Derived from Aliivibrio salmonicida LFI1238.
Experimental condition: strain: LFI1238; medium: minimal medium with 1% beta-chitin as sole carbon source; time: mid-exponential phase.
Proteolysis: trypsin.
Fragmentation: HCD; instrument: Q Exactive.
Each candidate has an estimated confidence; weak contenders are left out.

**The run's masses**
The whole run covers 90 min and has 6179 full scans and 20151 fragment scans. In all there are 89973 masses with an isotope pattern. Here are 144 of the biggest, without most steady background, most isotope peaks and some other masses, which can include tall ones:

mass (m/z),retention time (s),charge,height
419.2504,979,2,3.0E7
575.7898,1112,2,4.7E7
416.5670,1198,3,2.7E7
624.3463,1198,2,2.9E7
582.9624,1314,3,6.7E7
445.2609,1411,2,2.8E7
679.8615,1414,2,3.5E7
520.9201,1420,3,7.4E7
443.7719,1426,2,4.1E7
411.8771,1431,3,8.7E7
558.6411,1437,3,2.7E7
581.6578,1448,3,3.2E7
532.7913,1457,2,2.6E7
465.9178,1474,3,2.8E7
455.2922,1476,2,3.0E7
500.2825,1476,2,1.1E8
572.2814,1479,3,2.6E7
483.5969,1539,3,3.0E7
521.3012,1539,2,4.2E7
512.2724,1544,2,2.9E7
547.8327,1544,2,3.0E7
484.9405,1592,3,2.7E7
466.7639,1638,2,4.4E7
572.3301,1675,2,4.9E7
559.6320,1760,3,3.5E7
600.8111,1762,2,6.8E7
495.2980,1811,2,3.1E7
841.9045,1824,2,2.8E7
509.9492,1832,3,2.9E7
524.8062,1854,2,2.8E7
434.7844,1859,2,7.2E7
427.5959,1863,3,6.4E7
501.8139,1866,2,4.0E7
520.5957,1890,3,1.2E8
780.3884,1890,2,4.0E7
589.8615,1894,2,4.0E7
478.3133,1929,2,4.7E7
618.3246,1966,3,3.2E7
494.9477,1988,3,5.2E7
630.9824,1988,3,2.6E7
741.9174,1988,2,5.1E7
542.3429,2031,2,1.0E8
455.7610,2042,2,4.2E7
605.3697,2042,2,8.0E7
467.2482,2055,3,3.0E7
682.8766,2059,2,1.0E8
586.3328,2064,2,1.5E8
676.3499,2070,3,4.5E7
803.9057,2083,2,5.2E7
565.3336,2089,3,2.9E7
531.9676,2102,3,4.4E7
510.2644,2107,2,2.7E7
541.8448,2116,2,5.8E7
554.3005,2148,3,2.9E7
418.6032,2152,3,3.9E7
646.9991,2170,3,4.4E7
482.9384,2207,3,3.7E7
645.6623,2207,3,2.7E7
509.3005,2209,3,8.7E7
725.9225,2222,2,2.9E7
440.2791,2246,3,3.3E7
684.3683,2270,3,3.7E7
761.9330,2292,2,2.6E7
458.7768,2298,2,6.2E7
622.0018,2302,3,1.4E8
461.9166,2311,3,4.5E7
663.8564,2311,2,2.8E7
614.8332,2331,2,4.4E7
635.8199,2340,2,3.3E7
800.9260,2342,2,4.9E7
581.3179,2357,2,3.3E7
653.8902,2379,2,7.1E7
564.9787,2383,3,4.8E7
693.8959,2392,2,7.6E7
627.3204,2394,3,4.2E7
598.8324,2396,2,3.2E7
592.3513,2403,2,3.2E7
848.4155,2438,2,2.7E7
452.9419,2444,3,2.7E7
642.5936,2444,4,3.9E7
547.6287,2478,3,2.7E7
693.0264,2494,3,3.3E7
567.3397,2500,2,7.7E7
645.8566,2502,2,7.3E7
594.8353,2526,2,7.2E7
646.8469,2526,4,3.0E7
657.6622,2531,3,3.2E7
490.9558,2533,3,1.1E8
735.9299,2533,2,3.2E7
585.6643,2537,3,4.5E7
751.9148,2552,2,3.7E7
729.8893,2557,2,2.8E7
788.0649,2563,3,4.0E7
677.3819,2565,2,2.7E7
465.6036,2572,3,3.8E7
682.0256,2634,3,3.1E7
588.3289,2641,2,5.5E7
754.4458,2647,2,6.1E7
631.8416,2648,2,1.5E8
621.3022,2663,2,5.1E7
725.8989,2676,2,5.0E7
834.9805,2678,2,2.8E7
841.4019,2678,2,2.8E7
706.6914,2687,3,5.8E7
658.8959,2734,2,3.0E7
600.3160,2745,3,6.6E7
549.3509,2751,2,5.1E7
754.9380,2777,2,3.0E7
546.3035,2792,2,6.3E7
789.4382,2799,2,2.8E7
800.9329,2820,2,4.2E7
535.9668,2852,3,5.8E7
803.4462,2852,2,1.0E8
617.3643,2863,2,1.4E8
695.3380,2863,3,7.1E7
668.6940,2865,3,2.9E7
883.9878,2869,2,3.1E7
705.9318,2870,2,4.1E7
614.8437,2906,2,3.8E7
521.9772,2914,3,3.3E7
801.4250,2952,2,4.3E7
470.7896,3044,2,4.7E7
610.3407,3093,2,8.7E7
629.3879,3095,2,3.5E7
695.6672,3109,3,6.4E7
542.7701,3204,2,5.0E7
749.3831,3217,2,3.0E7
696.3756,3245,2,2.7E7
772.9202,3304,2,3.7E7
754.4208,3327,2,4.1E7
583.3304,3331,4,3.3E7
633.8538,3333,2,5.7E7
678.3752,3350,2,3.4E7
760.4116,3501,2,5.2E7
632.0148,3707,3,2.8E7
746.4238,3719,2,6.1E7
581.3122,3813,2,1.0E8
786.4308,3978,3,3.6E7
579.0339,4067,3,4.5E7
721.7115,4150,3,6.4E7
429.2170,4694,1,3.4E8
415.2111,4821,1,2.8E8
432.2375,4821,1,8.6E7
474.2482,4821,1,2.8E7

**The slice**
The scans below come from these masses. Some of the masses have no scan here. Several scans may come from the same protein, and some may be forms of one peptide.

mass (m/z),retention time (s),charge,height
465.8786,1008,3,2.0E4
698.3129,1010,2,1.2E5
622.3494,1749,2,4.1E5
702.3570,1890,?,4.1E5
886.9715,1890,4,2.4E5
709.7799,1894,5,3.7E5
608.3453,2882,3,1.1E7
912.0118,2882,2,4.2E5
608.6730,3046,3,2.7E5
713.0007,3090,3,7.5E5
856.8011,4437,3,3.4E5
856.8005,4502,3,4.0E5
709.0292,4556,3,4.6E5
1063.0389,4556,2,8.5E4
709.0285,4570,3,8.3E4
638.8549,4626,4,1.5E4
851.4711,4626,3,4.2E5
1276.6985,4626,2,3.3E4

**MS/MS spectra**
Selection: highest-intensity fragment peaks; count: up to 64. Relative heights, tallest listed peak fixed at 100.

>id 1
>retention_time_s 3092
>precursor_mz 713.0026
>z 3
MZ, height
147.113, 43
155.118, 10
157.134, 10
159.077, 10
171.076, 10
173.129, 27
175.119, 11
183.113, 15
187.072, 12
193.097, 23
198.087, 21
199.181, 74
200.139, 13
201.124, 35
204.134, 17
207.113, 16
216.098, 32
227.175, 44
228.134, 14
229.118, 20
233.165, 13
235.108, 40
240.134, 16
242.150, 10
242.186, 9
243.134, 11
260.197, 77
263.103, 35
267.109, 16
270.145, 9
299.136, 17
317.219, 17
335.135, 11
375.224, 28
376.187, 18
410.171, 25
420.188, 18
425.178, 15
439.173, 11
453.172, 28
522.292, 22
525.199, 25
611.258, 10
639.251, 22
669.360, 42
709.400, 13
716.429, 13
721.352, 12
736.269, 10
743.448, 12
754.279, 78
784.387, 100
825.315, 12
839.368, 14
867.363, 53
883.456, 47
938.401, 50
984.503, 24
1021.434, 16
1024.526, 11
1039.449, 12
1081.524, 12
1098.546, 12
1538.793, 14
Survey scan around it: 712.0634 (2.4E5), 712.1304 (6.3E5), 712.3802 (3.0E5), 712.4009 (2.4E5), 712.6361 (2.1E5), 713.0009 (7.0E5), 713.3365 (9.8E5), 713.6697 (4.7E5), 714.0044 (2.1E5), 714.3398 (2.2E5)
Peak labels:
147.113 → y1
159.077 → a2
173.129 → int. TV-CO
183.113 → int. TV-H2O
187.072 → b2
198.087 → int. TN-H2O
201.124 → int. TV
216.098 → int. TN
229.118 → int. DI
235.108 → int. DF-CO
242.186 → y2-H2O
260.197 → y2
263.103 → int. DF
267.109 → int. EH
375.224 → y3
376.187 → int. FDL
410.171 → int. DFF
425.178 → b7-H2O++
439.173 → int. HWD
453.172 → b4
522.292 → y4
525.199 → int. DFFD
611.258 → a5
639.251 → b5
669.360 → y5
736.269 → b6-H2O
754.279 → b6
784.387 → y6
839.368 → a7
867.363 → b7
883.456 → y7
938.401 → b8
984.503 → y8
1021.434 → b9-H2O
1039.449 → b9
1081.524 → y9-NH3
1098.546 → y9
First choice: GEEHWDIATNTVDFFDLK (confidence 0.99)
Source protein: Phenylalanine--tRNA ligase beta subunit (pheT, B6EN07)

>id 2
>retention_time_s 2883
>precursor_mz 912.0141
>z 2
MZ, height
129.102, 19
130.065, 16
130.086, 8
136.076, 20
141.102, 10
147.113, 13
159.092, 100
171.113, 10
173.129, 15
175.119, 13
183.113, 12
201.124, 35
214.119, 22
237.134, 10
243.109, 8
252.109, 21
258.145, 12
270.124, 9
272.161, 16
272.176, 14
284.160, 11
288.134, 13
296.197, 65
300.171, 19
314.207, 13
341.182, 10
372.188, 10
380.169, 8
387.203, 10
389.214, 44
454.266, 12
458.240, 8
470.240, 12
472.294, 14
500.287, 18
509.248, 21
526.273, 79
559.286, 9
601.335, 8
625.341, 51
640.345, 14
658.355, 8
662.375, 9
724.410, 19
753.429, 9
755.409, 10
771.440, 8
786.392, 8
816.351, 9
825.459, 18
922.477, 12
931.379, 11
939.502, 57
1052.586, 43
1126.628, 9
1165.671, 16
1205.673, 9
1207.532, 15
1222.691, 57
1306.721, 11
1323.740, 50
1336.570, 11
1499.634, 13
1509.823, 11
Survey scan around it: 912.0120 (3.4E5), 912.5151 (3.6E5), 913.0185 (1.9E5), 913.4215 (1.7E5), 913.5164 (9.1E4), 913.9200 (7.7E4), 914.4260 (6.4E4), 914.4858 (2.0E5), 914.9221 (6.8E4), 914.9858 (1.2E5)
Peak labels:
129.102 → y1-H2O
130.086 → y1-NH3
147.113 → y1
159.092 → immonium W
171.113 → int. GL
173.129 → a2
183.113 → b2-H2O
201.124 → b2
237.134 → int. VH
243.109 → int. NQ
252.109 → int. HN
258.145 → y2-NH3
270.124 → int. WT-H2O
272.161 → int. TGL
272.176 → int. LW-CO
288.134 → int. WT
296.197 → b3-H2O
300.171 → int. LW
314.207 → b3
372.188 → y3-NH3
380.169 → int. HNQ
387.203 → int. SLW
389.214 → y3
458.240 → int. LWTG
472.294 → a4
500.287 → b4
509.248 → y4-NH3
526.273 → y4
601.335 → b5
625.341 → y5
640.345 → b6-H2O
658.355 → b6
662.375 → y12++
724.410 → y6
753.429 → b7-H2O
755.409 → y13++
771.440 → b7
825.459 → y7
922.477 → y8-NH3
939.502 → y8
1052.586 → y9
1165.671 → y10
1205.673 → y11-NH3
1222.691 → y11
1306.721 → y12-NH3
1323.740 → y12
1509.823 → y13
First choice: LSLWTGLINTVVHNQK (confidence 0.99)
Source protein: Phenylalanine--tRNA ligase beta subunit (pheT, B6EN07)

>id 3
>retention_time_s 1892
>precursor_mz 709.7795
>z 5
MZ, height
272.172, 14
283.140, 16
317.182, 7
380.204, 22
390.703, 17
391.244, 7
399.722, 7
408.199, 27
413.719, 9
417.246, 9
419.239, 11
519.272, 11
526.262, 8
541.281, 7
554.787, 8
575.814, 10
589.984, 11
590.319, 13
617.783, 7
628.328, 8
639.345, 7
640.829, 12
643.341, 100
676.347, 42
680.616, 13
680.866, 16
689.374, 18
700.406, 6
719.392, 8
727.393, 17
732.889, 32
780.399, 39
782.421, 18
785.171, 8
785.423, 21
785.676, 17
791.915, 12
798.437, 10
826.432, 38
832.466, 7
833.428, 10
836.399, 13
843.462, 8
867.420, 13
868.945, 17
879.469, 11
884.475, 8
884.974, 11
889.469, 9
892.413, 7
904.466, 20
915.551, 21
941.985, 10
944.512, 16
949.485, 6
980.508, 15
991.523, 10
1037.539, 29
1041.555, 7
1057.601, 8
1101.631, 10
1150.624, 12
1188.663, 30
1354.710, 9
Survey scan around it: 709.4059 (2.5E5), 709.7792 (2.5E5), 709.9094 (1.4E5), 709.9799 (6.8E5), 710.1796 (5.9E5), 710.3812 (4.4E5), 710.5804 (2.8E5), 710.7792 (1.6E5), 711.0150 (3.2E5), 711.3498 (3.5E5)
Peak labels:
283.140 → int. PGQ
380.204 → a4
390.703 → y6++
408.199 → b4
413.719 → b8++
417.246 → y3
419.239 → int. HPAL
519.272 → y9++
526.262 → int. PGQTAA
554.787 → b11++
575.814 → y10++
589.984 → y16+++
590.319 → y16+++ M+1
628.328 → y17+++
640.829 → b13++
643.341 → y5
676.347 → b14++
689.374 → b7
727.393 → y13++
732.889 → b15++
780.399 → y6
782.421 → b16++
791.915 → y14++
798.437 → a8
826.432 → b8
879.469 → y7
884.475 → y16++
884.974 → y16++ M+1
889.469 → b18++
941.985 → y17++
980.508 → b10
991.523 → y18++
1037.539 → y9
1150.624 → y10
1354.710 → y12
First choice: AAQHPALHPGQTAAIVVDGKEVGFIGTVHPELER (confidence 0.99)
Source protein: Phenylalanine--tRNA ligase beta subunit (pheT, B6EN07)

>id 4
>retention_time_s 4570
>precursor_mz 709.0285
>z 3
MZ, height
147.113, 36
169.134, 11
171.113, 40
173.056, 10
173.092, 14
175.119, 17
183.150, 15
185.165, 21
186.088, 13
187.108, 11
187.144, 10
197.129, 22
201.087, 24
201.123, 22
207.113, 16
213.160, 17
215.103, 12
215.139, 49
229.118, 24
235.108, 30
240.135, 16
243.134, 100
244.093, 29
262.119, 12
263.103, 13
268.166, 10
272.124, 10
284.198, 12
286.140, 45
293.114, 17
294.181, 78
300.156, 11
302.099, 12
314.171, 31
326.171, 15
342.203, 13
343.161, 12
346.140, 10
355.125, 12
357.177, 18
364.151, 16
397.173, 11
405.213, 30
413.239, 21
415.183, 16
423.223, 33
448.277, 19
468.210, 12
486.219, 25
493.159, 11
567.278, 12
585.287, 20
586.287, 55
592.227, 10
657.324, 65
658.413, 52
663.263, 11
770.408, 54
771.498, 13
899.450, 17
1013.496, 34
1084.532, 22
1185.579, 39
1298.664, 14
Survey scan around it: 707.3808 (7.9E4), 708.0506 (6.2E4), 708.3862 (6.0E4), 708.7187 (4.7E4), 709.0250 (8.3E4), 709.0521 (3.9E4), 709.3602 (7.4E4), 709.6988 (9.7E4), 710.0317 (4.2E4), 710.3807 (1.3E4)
Peak labels:
147.113 → y1
173.056 → b2
173.092 → int. TA
185.165 → int. VL-CO
186.088 → int. AN
187.144 → int. LT-CO
197.129 → int. LT-H2O
201.087 → int. EA
201.123 → int. DL-CO
207.113 → int. AY-CO
213.160 → int. VL
215.139 → int. LT
229.118 → int. DL
235.108 → int. AY
243.134 → int. LE
244.093 → int. NE
284.198 → int. AVL
286.140 → b3
293.114 → int. YE
294.181 → y2
300.156 → int. EAV
314.171 → int. LEA
342.203 → int. VLE
346.140 → int. AYE-H2O
357.177 → int. NEL
364.151 → int. AYE
397.173 → b4-H2O
405.213 → y3-H2O
413.239 → int. LEAV
415.183 → b4
423.223 → y3
468.210 → b5-H2O
486.219 → b5
567.278 → b6-H2O
585.287 → b6
586.287 → y4
657.324 → y5
770.408 → y6
899.450 → y7
1013.496 → y8
1084.532 → y9
1185.579 → y10
1298.664 → y11
First choice: GDLEAVLELTANELAYEFK (confidence 0.99)
Source protein: Phenylalanine--tRNA ligase beta subunit (pheT, B6EN07)
Another precursor seems to contribute: AVDDFDVIIDFTLPISTLK, 3+, precursor 708.05. Ions: b2 171.113, y4 448.277, y6 658.413, b6 663.263, y7 771.498

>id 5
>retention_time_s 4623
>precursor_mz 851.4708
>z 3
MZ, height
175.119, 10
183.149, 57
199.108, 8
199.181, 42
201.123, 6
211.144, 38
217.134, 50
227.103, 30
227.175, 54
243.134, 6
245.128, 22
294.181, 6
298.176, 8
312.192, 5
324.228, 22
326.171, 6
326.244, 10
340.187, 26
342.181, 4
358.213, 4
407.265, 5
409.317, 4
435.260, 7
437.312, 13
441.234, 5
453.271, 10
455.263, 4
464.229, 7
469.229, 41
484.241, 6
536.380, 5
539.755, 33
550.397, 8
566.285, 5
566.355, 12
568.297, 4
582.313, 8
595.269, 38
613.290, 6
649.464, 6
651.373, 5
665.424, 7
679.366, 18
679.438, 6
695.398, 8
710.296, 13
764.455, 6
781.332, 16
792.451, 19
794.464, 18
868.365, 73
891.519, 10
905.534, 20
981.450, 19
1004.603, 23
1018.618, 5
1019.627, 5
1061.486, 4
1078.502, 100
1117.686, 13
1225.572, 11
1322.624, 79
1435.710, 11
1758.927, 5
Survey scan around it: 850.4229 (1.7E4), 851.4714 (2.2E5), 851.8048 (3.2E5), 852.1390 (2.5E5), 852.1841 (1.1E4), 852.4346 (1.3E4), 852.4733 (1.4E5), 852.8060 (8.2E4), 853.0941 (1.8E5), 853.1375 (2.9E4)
Peak labels:
175.119 → y1
183.149 → int. PL-CO
199.108 → int. PE-CO
199.181 → a2
201.123 → int. IS
211.144 → int. PL
217.134 → int. PF-CO
227.103 → int. PE
227.175 → b2
243.134 → int. EI
245.128 → int. PF
298.176 → int. PIS
324.228 → int. PLI
326.171 → int. VPE
326.244 → b3
340.187 → int. PEI
342.181 → int. PFP
358.213 → int. LPF
437.312 → int. PLIL
453.271 → int. IEPL
455.263 → int. LPFP
464.229 → y4
469.229 → int. PEIE
484.241 → int. PISAD
539.755 → y10++
566.285 → int. PEIEP
595.269 → y5
613.290 → y11++
665.424 → b6
679.366 → int. PEIEPL
710.296 → y6
781.332 → y7
794.464 → b7
868.365 → y8
891.519 → b8
981.450 → y9
1004.603 → b9
1078.502 → y10
1117.686 → b10
1225.572 → y11
1322.624 → y12
1435.710 → y13
1758.927 → y16
First choice: LIVPEIEPLILPFPISADMSAMR (confidence 0.99)
Source protein: Phenylalanine--tRNA ligase beta subunit (pheT, B6EN07)

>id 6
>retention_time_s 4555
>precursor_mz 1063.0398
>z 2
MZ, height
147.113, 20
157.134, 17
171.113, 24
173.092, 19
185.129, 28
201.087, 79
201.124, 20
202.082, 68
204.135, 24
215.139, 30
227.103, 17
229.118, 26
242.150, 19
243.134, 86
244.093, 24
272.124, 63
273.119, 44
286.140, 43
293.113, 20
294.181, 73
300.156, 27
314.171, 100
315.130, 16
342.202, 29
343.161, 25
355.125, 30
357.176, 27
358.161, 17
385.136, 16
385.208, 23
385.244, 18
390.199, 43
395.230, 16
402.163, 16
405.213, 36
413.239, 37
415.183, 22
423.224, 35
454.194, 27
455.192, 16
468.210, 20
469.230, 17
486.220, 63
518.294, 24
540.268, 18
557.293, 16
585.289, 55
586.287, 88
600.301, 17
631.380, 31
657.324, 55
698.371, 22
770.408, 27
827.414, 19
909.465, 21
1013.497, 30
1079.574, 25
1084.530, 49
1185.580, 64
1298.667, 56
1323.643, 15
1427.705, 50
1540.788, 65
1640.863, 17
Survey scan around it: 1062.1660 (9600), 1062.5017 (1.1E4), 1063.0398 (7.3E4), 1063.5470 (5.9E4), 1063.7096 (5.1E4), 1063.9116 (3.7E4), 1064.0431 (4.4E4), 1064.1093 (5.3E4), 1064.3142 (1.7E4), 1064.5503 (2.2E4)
Same neutral mass as scan 4, at another charge and at about the same time. The peaks in common include scan 4's y3, y4, y5, y6, y8, y9, y10 and y11.
Peak labels:
147.113 → y1
157.134 → int. LA-CO
171.113 → int. AV
173.092 → int. TA
185.129 → int. LA
201.087 → int. EA
201.124 → int. DL-CO
215.139 → int. LT
229.118 → int. DL
243.134 → int. LE
244.093 → int. NE
286.140 → b3
293.113 → int. YE
294.181 → y2
300.156 → int. EAV
314.171 → int. LEA
315.130 → int. ANE
342.202 → int. VLE
357.176 → int. NEL
358.161 → int. DLE
405.213 → y3-H2O
413.239 → int. LEAV
415.183 → b4
423.224 → y3
468.210 → b5-H2O
486.220 → b5
557.293 → a6
585.289 → b6
586.287 → y4
657.324 → y5
698.371 → b7
770.408 → y6
827.414 → b8
1013.497 → y8
1084.530 → y9
1185.580 → y10
1298.667 → y11
1427.705 → y12
1540.788 → y13
First choice: GDLEAVLELTANELAYEFK (confidence 0.99)
Source protein: Phenylalanine--tRNA ligase beta subunit (pheT, B6EN07)

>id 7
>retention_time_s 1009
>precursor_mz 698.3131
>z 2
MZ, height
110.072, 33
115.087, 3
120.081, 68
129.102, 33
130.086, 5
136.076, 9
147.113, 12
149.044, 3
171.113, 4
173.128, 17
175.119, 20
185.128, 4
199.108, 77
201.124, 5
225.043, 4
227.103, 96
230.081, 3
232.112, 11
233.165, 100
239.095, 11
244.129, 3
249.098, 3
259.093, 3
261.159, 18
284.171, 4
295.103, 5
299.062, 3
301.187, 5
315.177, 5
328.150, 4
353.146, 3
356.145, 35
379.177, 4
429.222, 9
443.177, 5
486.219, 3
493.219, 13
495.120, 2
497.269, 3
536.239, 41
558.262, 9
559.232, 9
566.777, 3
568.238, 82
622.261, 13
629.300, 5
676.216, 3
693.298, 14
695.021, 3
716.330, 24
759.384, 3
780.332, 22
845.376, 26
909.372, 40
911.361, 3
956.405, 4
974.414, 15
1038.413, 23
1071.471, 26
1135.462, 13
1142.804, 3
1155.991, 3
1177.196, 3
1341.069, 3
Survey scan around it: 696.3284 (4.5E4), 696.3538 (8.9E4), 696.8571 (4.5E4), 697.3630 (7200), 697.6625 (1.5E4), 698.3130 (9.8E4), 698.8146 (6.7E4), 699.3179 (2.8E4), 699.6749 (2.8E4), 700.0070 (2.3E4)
Peak labels:
120.081 → immonium F
175.119 → y1
199.108 → int. PE-CO
227.103 → int. PE
233.165 → a2
259.093 → int. EE
261.159 → b2
315.177 → y3-CH4SO
356.145 → int. PEE
379.177 → y3
429.222 → y4-CH4SO
443.177 → int. PEES
493.219 → y4
536.239 → y10-CH4SO++
558.262 → y5-CH4SO
559.232 → y10-H2O++
568.238 → y10++
622.261 → y5
629.300 → y6-CH4SO
693.298 → y6
716.330 → y7-CH4SO
780.332 → y7
845.376 → y8-CH4SO
909.372 → y8
974.414 → y9-CH4SO
1038.413 → y9
1071.471 → y10-CH4SO
1135.462 → y10
First choice: FIPEESAENGM(+15.99)R (confidence 0.99)
Source protein: Phenylalanine--tRNA ligase beta subunit (pheT, B6EN07)

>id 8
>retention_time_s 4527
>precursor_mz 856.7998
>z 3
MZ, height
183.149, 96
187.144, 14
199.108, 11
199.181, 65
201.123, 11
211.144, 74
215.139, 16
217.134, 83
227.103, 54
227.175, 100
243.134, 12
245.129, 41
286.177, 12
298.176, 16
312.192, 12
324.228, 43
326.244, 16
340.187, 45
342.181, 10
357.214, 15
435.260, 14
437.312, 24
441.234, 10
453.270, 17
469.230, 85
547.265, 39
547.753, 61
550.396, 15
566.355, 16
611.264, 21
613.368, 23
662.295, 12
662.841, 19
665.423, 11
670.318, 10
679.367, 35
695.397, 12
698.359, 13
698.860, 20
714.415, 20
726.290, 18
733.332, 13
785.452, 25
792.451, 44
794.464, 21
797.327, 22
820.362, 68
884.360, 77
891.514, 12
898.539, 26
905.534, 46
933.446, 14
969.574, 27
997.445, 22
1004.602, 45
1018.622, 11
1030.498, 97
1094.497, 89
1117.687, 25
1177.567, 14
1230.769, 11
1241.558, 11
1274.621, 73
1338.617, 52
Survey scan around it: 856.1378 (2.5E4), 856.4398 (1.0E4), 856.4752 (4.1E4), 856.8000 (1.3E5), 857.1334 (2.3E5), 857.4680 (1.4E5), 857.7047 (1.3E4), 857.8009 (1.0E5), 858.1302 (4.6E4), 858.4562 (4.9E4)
Against scan 5, this peptide measures about 15.99 Da heavier. Recurring here: that scan's b2, b3, b6, b7, b8, b9 and b10. Moved by the same mass: scan 5's y5 to 611.264, y6 to 726.290, y7 to 797.327, y8 to 884.360, y9 to 997.445.
Peak labels:
199.181 → a2
227.175 → b2
298.176 → int. PIS
324.228 → int. PLI
326.244 → b3
340.187 → int. PEI
342.181 → int. PFP
437.312 → int. PLIL
453.270 → int. IEPL
469.230 → int. PEIE
547.265 → y5-CH4SO
547.753 → y10++
611.264 → y5
662.295 → y6-CH4SO
665.423 → b6
679.367 → int. PEIEPL
726.290 → y6
733.332 → y7-CH4SO
794.464 → b7
797.327 → y7
820.362 → y8-CH4SO
884.360 → y8
891.514 → b8
933.446 → y9-CH4SO
997.445 → y9
1004.602 → b9
1030.498 → y10-CH4SO
1094.497 → y10
1117.687 → b10
1177.567 → y11-CH4SO
1230.769 → b11
1241.558 → y11
1274.621 → y12-CH4SO
1338.617 → y12
First choice: LIVPEIEPLILPFPISADM(+15.99)SAMR (confidence 0.65) or LIVPEIEPLILPFPISADMSAM(+15.99)R (confidence 0.35)
Source protein: Phenylalanine--tRNA ligase beta subunit (pheT, B6EN07)

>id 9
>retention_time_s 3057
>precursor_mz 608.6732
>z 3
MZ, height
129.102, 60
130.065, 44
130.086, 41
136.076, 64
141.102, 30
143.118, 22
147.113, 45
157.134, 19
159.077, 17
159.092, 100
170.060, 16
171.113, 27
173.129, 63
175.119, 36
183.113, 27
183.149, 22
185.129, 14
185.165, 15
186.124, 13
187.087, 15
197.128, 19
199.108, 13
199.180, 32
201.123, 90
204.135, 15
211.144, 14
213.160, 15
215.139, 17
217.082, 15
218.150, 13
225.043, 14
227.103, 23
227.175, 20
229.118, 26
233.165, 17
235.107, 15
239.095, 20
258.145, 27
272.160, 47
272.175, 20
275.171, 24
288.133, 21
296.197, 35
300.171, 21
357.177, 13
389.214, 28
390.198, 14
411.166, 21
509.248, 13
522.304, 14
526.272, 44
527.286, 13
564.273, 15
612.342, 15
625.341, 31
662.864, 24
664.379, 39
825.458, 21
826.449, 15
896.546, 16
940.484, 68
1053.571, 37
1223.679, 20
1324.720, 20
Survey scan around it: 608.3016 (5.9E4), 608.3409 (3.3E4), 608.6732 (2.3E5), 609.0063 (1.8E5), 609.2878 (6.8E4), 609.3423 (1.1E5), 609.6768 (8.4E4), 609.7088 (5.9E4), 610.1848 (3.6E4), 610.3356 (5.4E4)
Against scan 2, the neutral mass is about 0.98 Da heavier. The peaks in common include scan 2's b2, y1, y3, y4, y5 and y7. Shifted by that mass, divided by the ion's charge: that scan's y8 to 940.484, y9 to 1053.571, y11 to 1223.679, y12 to 1324.720, y12++ to 662.864.
Peak labels:
129.102 → y1-H2O
130.086 → y1-NH3
143.118 → int. GL-CO
147.113 → y1
159.077 → int. TG
159.092 → immonium W
171.113 → int. GL
173.129 → a2
183.113 → b2-H2O
199.180 → int. LI-CO
201.123 → b2
217.082 → int. N(+0.98)T
227.175 → int. LI
229.118 → int. IN(+0.98)
258.145 → y2-NH3
272.160 → int. TGL
272.175 → int. LW-CO
275.171 → y2
288.133 → int. WT
296.197 → b3-H2O
300.171 → int. LW
389.214 → y3
509.248 → y4-NH3
526.272 → y4
527.286 → y9++
612.342 → y11++
625.341 → y5
662.864 → y12++
825.458 → y7
940.484 → y8
1053.571 → y9
1223.679 → y11
1324.720 → y12
First choice: LSLWTGLIN(+0.98)TVVHNQK (confidence 0.98)
Source protein: Phenylalanine--tRNA ligase beta subunit (pheT, B6EN07)

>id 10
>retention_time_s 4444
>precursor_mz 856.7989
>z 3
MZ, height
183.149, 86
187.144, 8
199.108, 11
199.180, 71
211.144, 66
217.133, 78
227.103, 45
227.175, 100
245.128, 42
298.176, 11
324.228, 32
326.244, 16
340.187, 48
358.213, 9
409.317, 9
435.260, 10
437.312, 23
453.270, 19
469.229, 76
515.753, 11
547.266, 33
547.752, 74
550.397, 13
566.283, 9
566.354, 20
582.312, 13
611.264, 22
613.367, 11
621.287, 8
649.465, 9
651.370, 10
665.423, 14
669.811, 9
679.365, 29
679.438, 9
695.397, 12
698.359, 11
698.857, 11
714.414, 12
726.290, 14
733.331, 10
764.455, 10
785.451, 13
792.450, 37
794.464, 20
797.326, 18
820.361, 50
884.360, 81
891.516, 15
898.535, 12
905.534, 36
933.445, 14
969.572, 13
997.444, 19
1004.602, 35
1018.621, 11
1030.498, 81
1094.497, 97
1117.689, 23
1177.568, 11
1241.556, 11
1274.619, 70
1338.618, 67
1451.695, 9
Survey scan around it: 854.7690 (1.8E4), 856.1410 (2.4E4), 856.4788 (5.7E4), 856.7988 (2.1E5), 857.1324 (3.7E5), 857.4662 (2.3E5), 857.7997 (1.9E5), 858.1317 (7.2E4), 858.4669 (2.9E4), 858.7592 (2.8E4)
Against scan 5, the neutral mass is about 15.98 Da heavier. The peaks in common include scan 5's b2, b3, b6, b7, b8, b9 and b10. Moved by the same mass: that scan's y5 to 611.264, y6 to 726.290, y7 to 797.326, y8 to 884.360, y9 to 997.444.
Peak labels:
199.180 → a2
227.175 → b2
298.176 → int. PIS
324.228 → int. PLI
326.244 → b3
340.187 → int. PEI
358.213 → int. LPF
437.312 → int. PLIL
453.270 → int. IEPL
469.229 → int. PEIE
515.753 → y10-CH4SO++
547.266 → y5-CH4SO
547.752 → y10++
566.283 → int. PEIEP
611.264 → y5
621.287 → y11++
665.423 → b6
669.811 → y12++
679.365 → int. PEIEPL
726.290 → y6
733.331 → y7-CH4SO
794.464 → b7
797.326 → y7
820.361 → y8-CH4SO
884.360 → y8
891.516 → b8
933.445 → y9-CH4SO
997.444 → y9
1004.602 → b9
1030.498 → y10-CH4SO
1094.497 → y10
1117.689 → b10
1177.568 → y11-CH4SO
1241.556 → y11
1274.619 → y12-CH4SO
1338.618 → y12
1451.695 → y13
First choice: LIVPEIEPLILPFPISADM(+15.99)SAMR (confidence 0.65) or LIVPEIEPLILPFPISADMSAM(+15.99)R (confidence 0.35)
Source protein: Phenylalanine--tRNA ligase beta subunit (pheT, B6EN07)

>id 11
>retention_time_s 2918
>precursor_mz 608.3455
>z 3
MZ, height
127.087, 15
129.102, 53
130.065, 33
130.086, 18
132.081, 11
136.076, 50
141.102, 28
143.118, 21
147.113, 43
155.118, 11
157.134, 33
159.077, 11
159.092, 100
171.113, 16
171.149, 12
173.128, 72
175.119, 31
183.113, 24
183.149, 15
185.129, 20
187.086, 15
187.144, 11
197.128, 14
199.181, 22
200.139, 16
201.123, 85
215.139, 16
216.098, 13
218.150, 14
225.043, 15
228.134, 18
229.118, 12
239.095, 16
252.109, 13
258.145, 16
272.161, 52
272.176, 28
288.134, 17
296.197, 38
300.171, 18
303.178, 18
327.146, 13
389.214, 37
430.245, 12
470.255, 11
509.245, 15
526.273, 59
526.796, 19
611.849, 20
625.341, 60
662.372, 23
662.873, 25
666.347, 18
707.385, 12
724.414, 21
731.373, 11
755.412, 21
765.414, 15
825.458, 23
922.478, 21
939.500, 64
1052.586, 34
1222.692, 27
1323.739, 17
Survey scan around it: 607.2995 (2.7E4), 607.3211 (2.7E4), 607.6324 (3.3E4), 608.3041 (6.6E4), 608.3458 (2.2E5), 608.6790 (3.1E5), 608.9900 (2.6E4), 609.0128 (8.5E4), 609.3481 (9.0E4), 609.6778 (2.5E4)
The same neutral mass as scan 2, in a different charge state. Shared peaks include scan 2's y6, y7, y8, y9, y11, y12, y12++ and y13++.
Peak labels:
129.102 → y1-H2O
130.086 → y1-NH3
143.118 → int. GL-CO
147.113 → y1
159.077 → int. TG
159.092 → immonium W
171.113 → int. GL
173.128 → a2
183.113 → b2-H2O
200.139 → int. IN-CO
201.123 → b2
216.098 → int. NT
228.134 → int. IN
252.109 → int. HN
258.145 → y2-NH3
272.161 → int. TGL
272.176 → int. LW-CO
288.134 → int. WT
296.197 → b3-H2O
300.171 → int. LW
389.214 → y3
470.255 → y8++
509.245 → y4-NH3
526.273 → y4
526.796 → y9++
611.849 → y11++
625.341 → y5
662.372 → y12++
662.873 → y12++ M+1
707.385 → y6-NH3
724.414 → y6
755.412 → y13++
825.458 → y7
922.478 → y8-NH3
939.500 → y8
1052.586 → y9
1222.692 → y11
1323.739 → y12
First choice: LSLWTGLINTVVHNQK (confidence 0.99)
Source protein: Phenylalanine--tRNA ligase beta subunit (pheT, B6EN07)

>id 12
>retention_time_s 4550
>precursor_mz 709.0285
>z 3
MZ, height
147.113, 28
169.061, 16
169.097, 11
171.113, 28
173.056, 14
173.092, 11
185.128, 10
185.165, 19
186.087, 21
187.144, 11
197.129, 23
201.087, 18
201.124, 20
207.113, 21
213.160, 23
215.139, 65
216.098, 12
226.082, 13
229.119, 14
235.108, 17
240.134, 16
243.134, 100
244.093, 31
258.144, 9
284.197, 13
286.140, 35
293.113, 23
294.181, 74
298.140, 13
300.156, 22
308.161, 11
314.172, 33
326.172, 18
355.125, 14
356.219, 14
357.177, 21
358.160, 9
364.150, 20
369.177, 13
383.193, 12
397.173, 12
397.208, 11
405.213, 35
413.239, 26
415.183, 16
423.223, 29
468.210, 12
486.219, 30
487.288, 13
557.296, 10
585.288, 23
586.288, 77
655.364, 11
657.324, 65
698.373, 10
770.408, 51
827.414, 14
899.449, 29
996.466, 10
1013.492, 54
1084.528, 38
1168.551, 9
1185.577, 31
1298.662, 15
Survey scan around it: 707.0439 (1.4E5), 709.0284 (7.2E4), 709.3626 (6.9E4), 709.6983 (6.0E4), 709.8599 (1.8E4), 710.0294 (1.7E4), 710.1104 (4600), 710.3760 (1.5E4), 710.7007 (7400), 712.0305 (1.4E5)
The same precursor as scan 4 and at about the same time. Recurring here: scan 4's y4, y5, y6, y7, y8, y9, y10 and y11.
Peak labels:
147.113 → y1
171.113 → int. AV
173.056 → b2
173.092 → int. TA
185.128 → int. LA
185.165 → int. VL-CO
186.087 → int. AN
187.144 → int. LT-CO
197.129 → int. LT-H2O
201.087 → int. EA
201.124 → int. DL-CO
207.113 → int. AY-CO
213.160 → int. VL
215.139 → int. LT
216.098 → int. NE-CO
226.082 → int. NE-H2O
229.119 → int. DL
235.108 → int. AY
243.134 → int. LE
244.093 → int. NE
258.144 → a3
284.197 → int. AVL
286.140 → b3
293.113 → int. YE
294.181 → y2
300.156 → int. EAV
314.172 → int. LEA
356.219 → int. LEL
357.177 → int. NEL
358.160 → int. DLE
364.150 → int. AYE
397.173 → b4-H2O
405.213 → y3-H2O
413.239 → int. LEAV
415.183 → b4
423.223 → y3
468.210 → b5-H2O
486.219 → b5
557.296 → a6
585.288 → b6
586.288 → y4
657.324 → y5
698.373 → b7
770.408 → y6
827.414 → b8
899.449 → y7
996.466 → y8-NH3
1013.492 → y8
1084.528 → y9
1168.551 → y10-NH3
1185.577 → y10
1298.662 → y11
First choice: GDLEAVLELTANELAYEFK (confidence 0.99)
Source protein: Phenylalanine--tRNA ligase beta subunit (pheT, B6EN07)

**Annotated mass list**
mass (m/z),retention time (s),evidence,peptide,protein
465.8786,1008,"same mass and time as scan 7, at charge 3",FIPEESAENGM(+15.99)R,pheT
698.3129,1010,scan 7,FIPEESAENGM(+15.99)R,pheT
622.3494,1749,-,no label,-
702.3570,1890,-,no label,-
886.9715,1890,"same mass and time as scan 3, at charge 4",AAQHPALHPGQTAAIVVDGKEVGFIGTVHPELER,pheT
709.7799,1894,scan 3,AAQHPALHPGQTAAIVVDGKEVGFIGTVHPELER,pheT
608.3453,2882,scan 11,LSLWTGLINTVVHNQK,pheT
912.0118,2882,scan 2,LSLWTGLINTVVHNQK,pheT
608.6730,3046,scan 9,LSLWTGLIN(+0.98)TVVHNQK,pheT
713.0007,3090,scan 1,GEEHWDIATNTVDFFDLK,pheT
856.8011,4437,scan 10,LIVPEIEPLILPFPISADM(+15.99)SAMR (site uncertain),pheT
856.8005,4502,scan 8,LIVPEIEPLILPFPISADM(+15.99)SAMR (site uncertain),pheT
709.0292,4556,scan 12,GDLEAVLELTANELAYEFK,pheT
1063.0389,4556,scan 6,GDLEAVLELTANELAYEFK,pheT
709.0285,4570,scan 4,GDLEAVLELTANELAYEFK,pheT
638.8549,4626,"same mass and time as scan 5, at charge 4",LIVPEIEPLILPFPISADMSAMR,pheT
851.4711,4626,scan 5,LIVPEIEPLILPFPISADMSAMR,pheT
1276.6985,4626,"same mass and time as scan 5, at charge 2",LIVPEIEPLILPFPISADMSAMR,pheT

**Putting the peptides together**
- Scans 1, 2, 3, 4, 5, 6, 7, 8, 9, 10, 11 and 12: 6 peptides of Phenylalanine--tRNA ligase beta subunit (pheT, B6EN07). These scans cover residues 523-561, 576-587 and 601-671 of its 795 residues.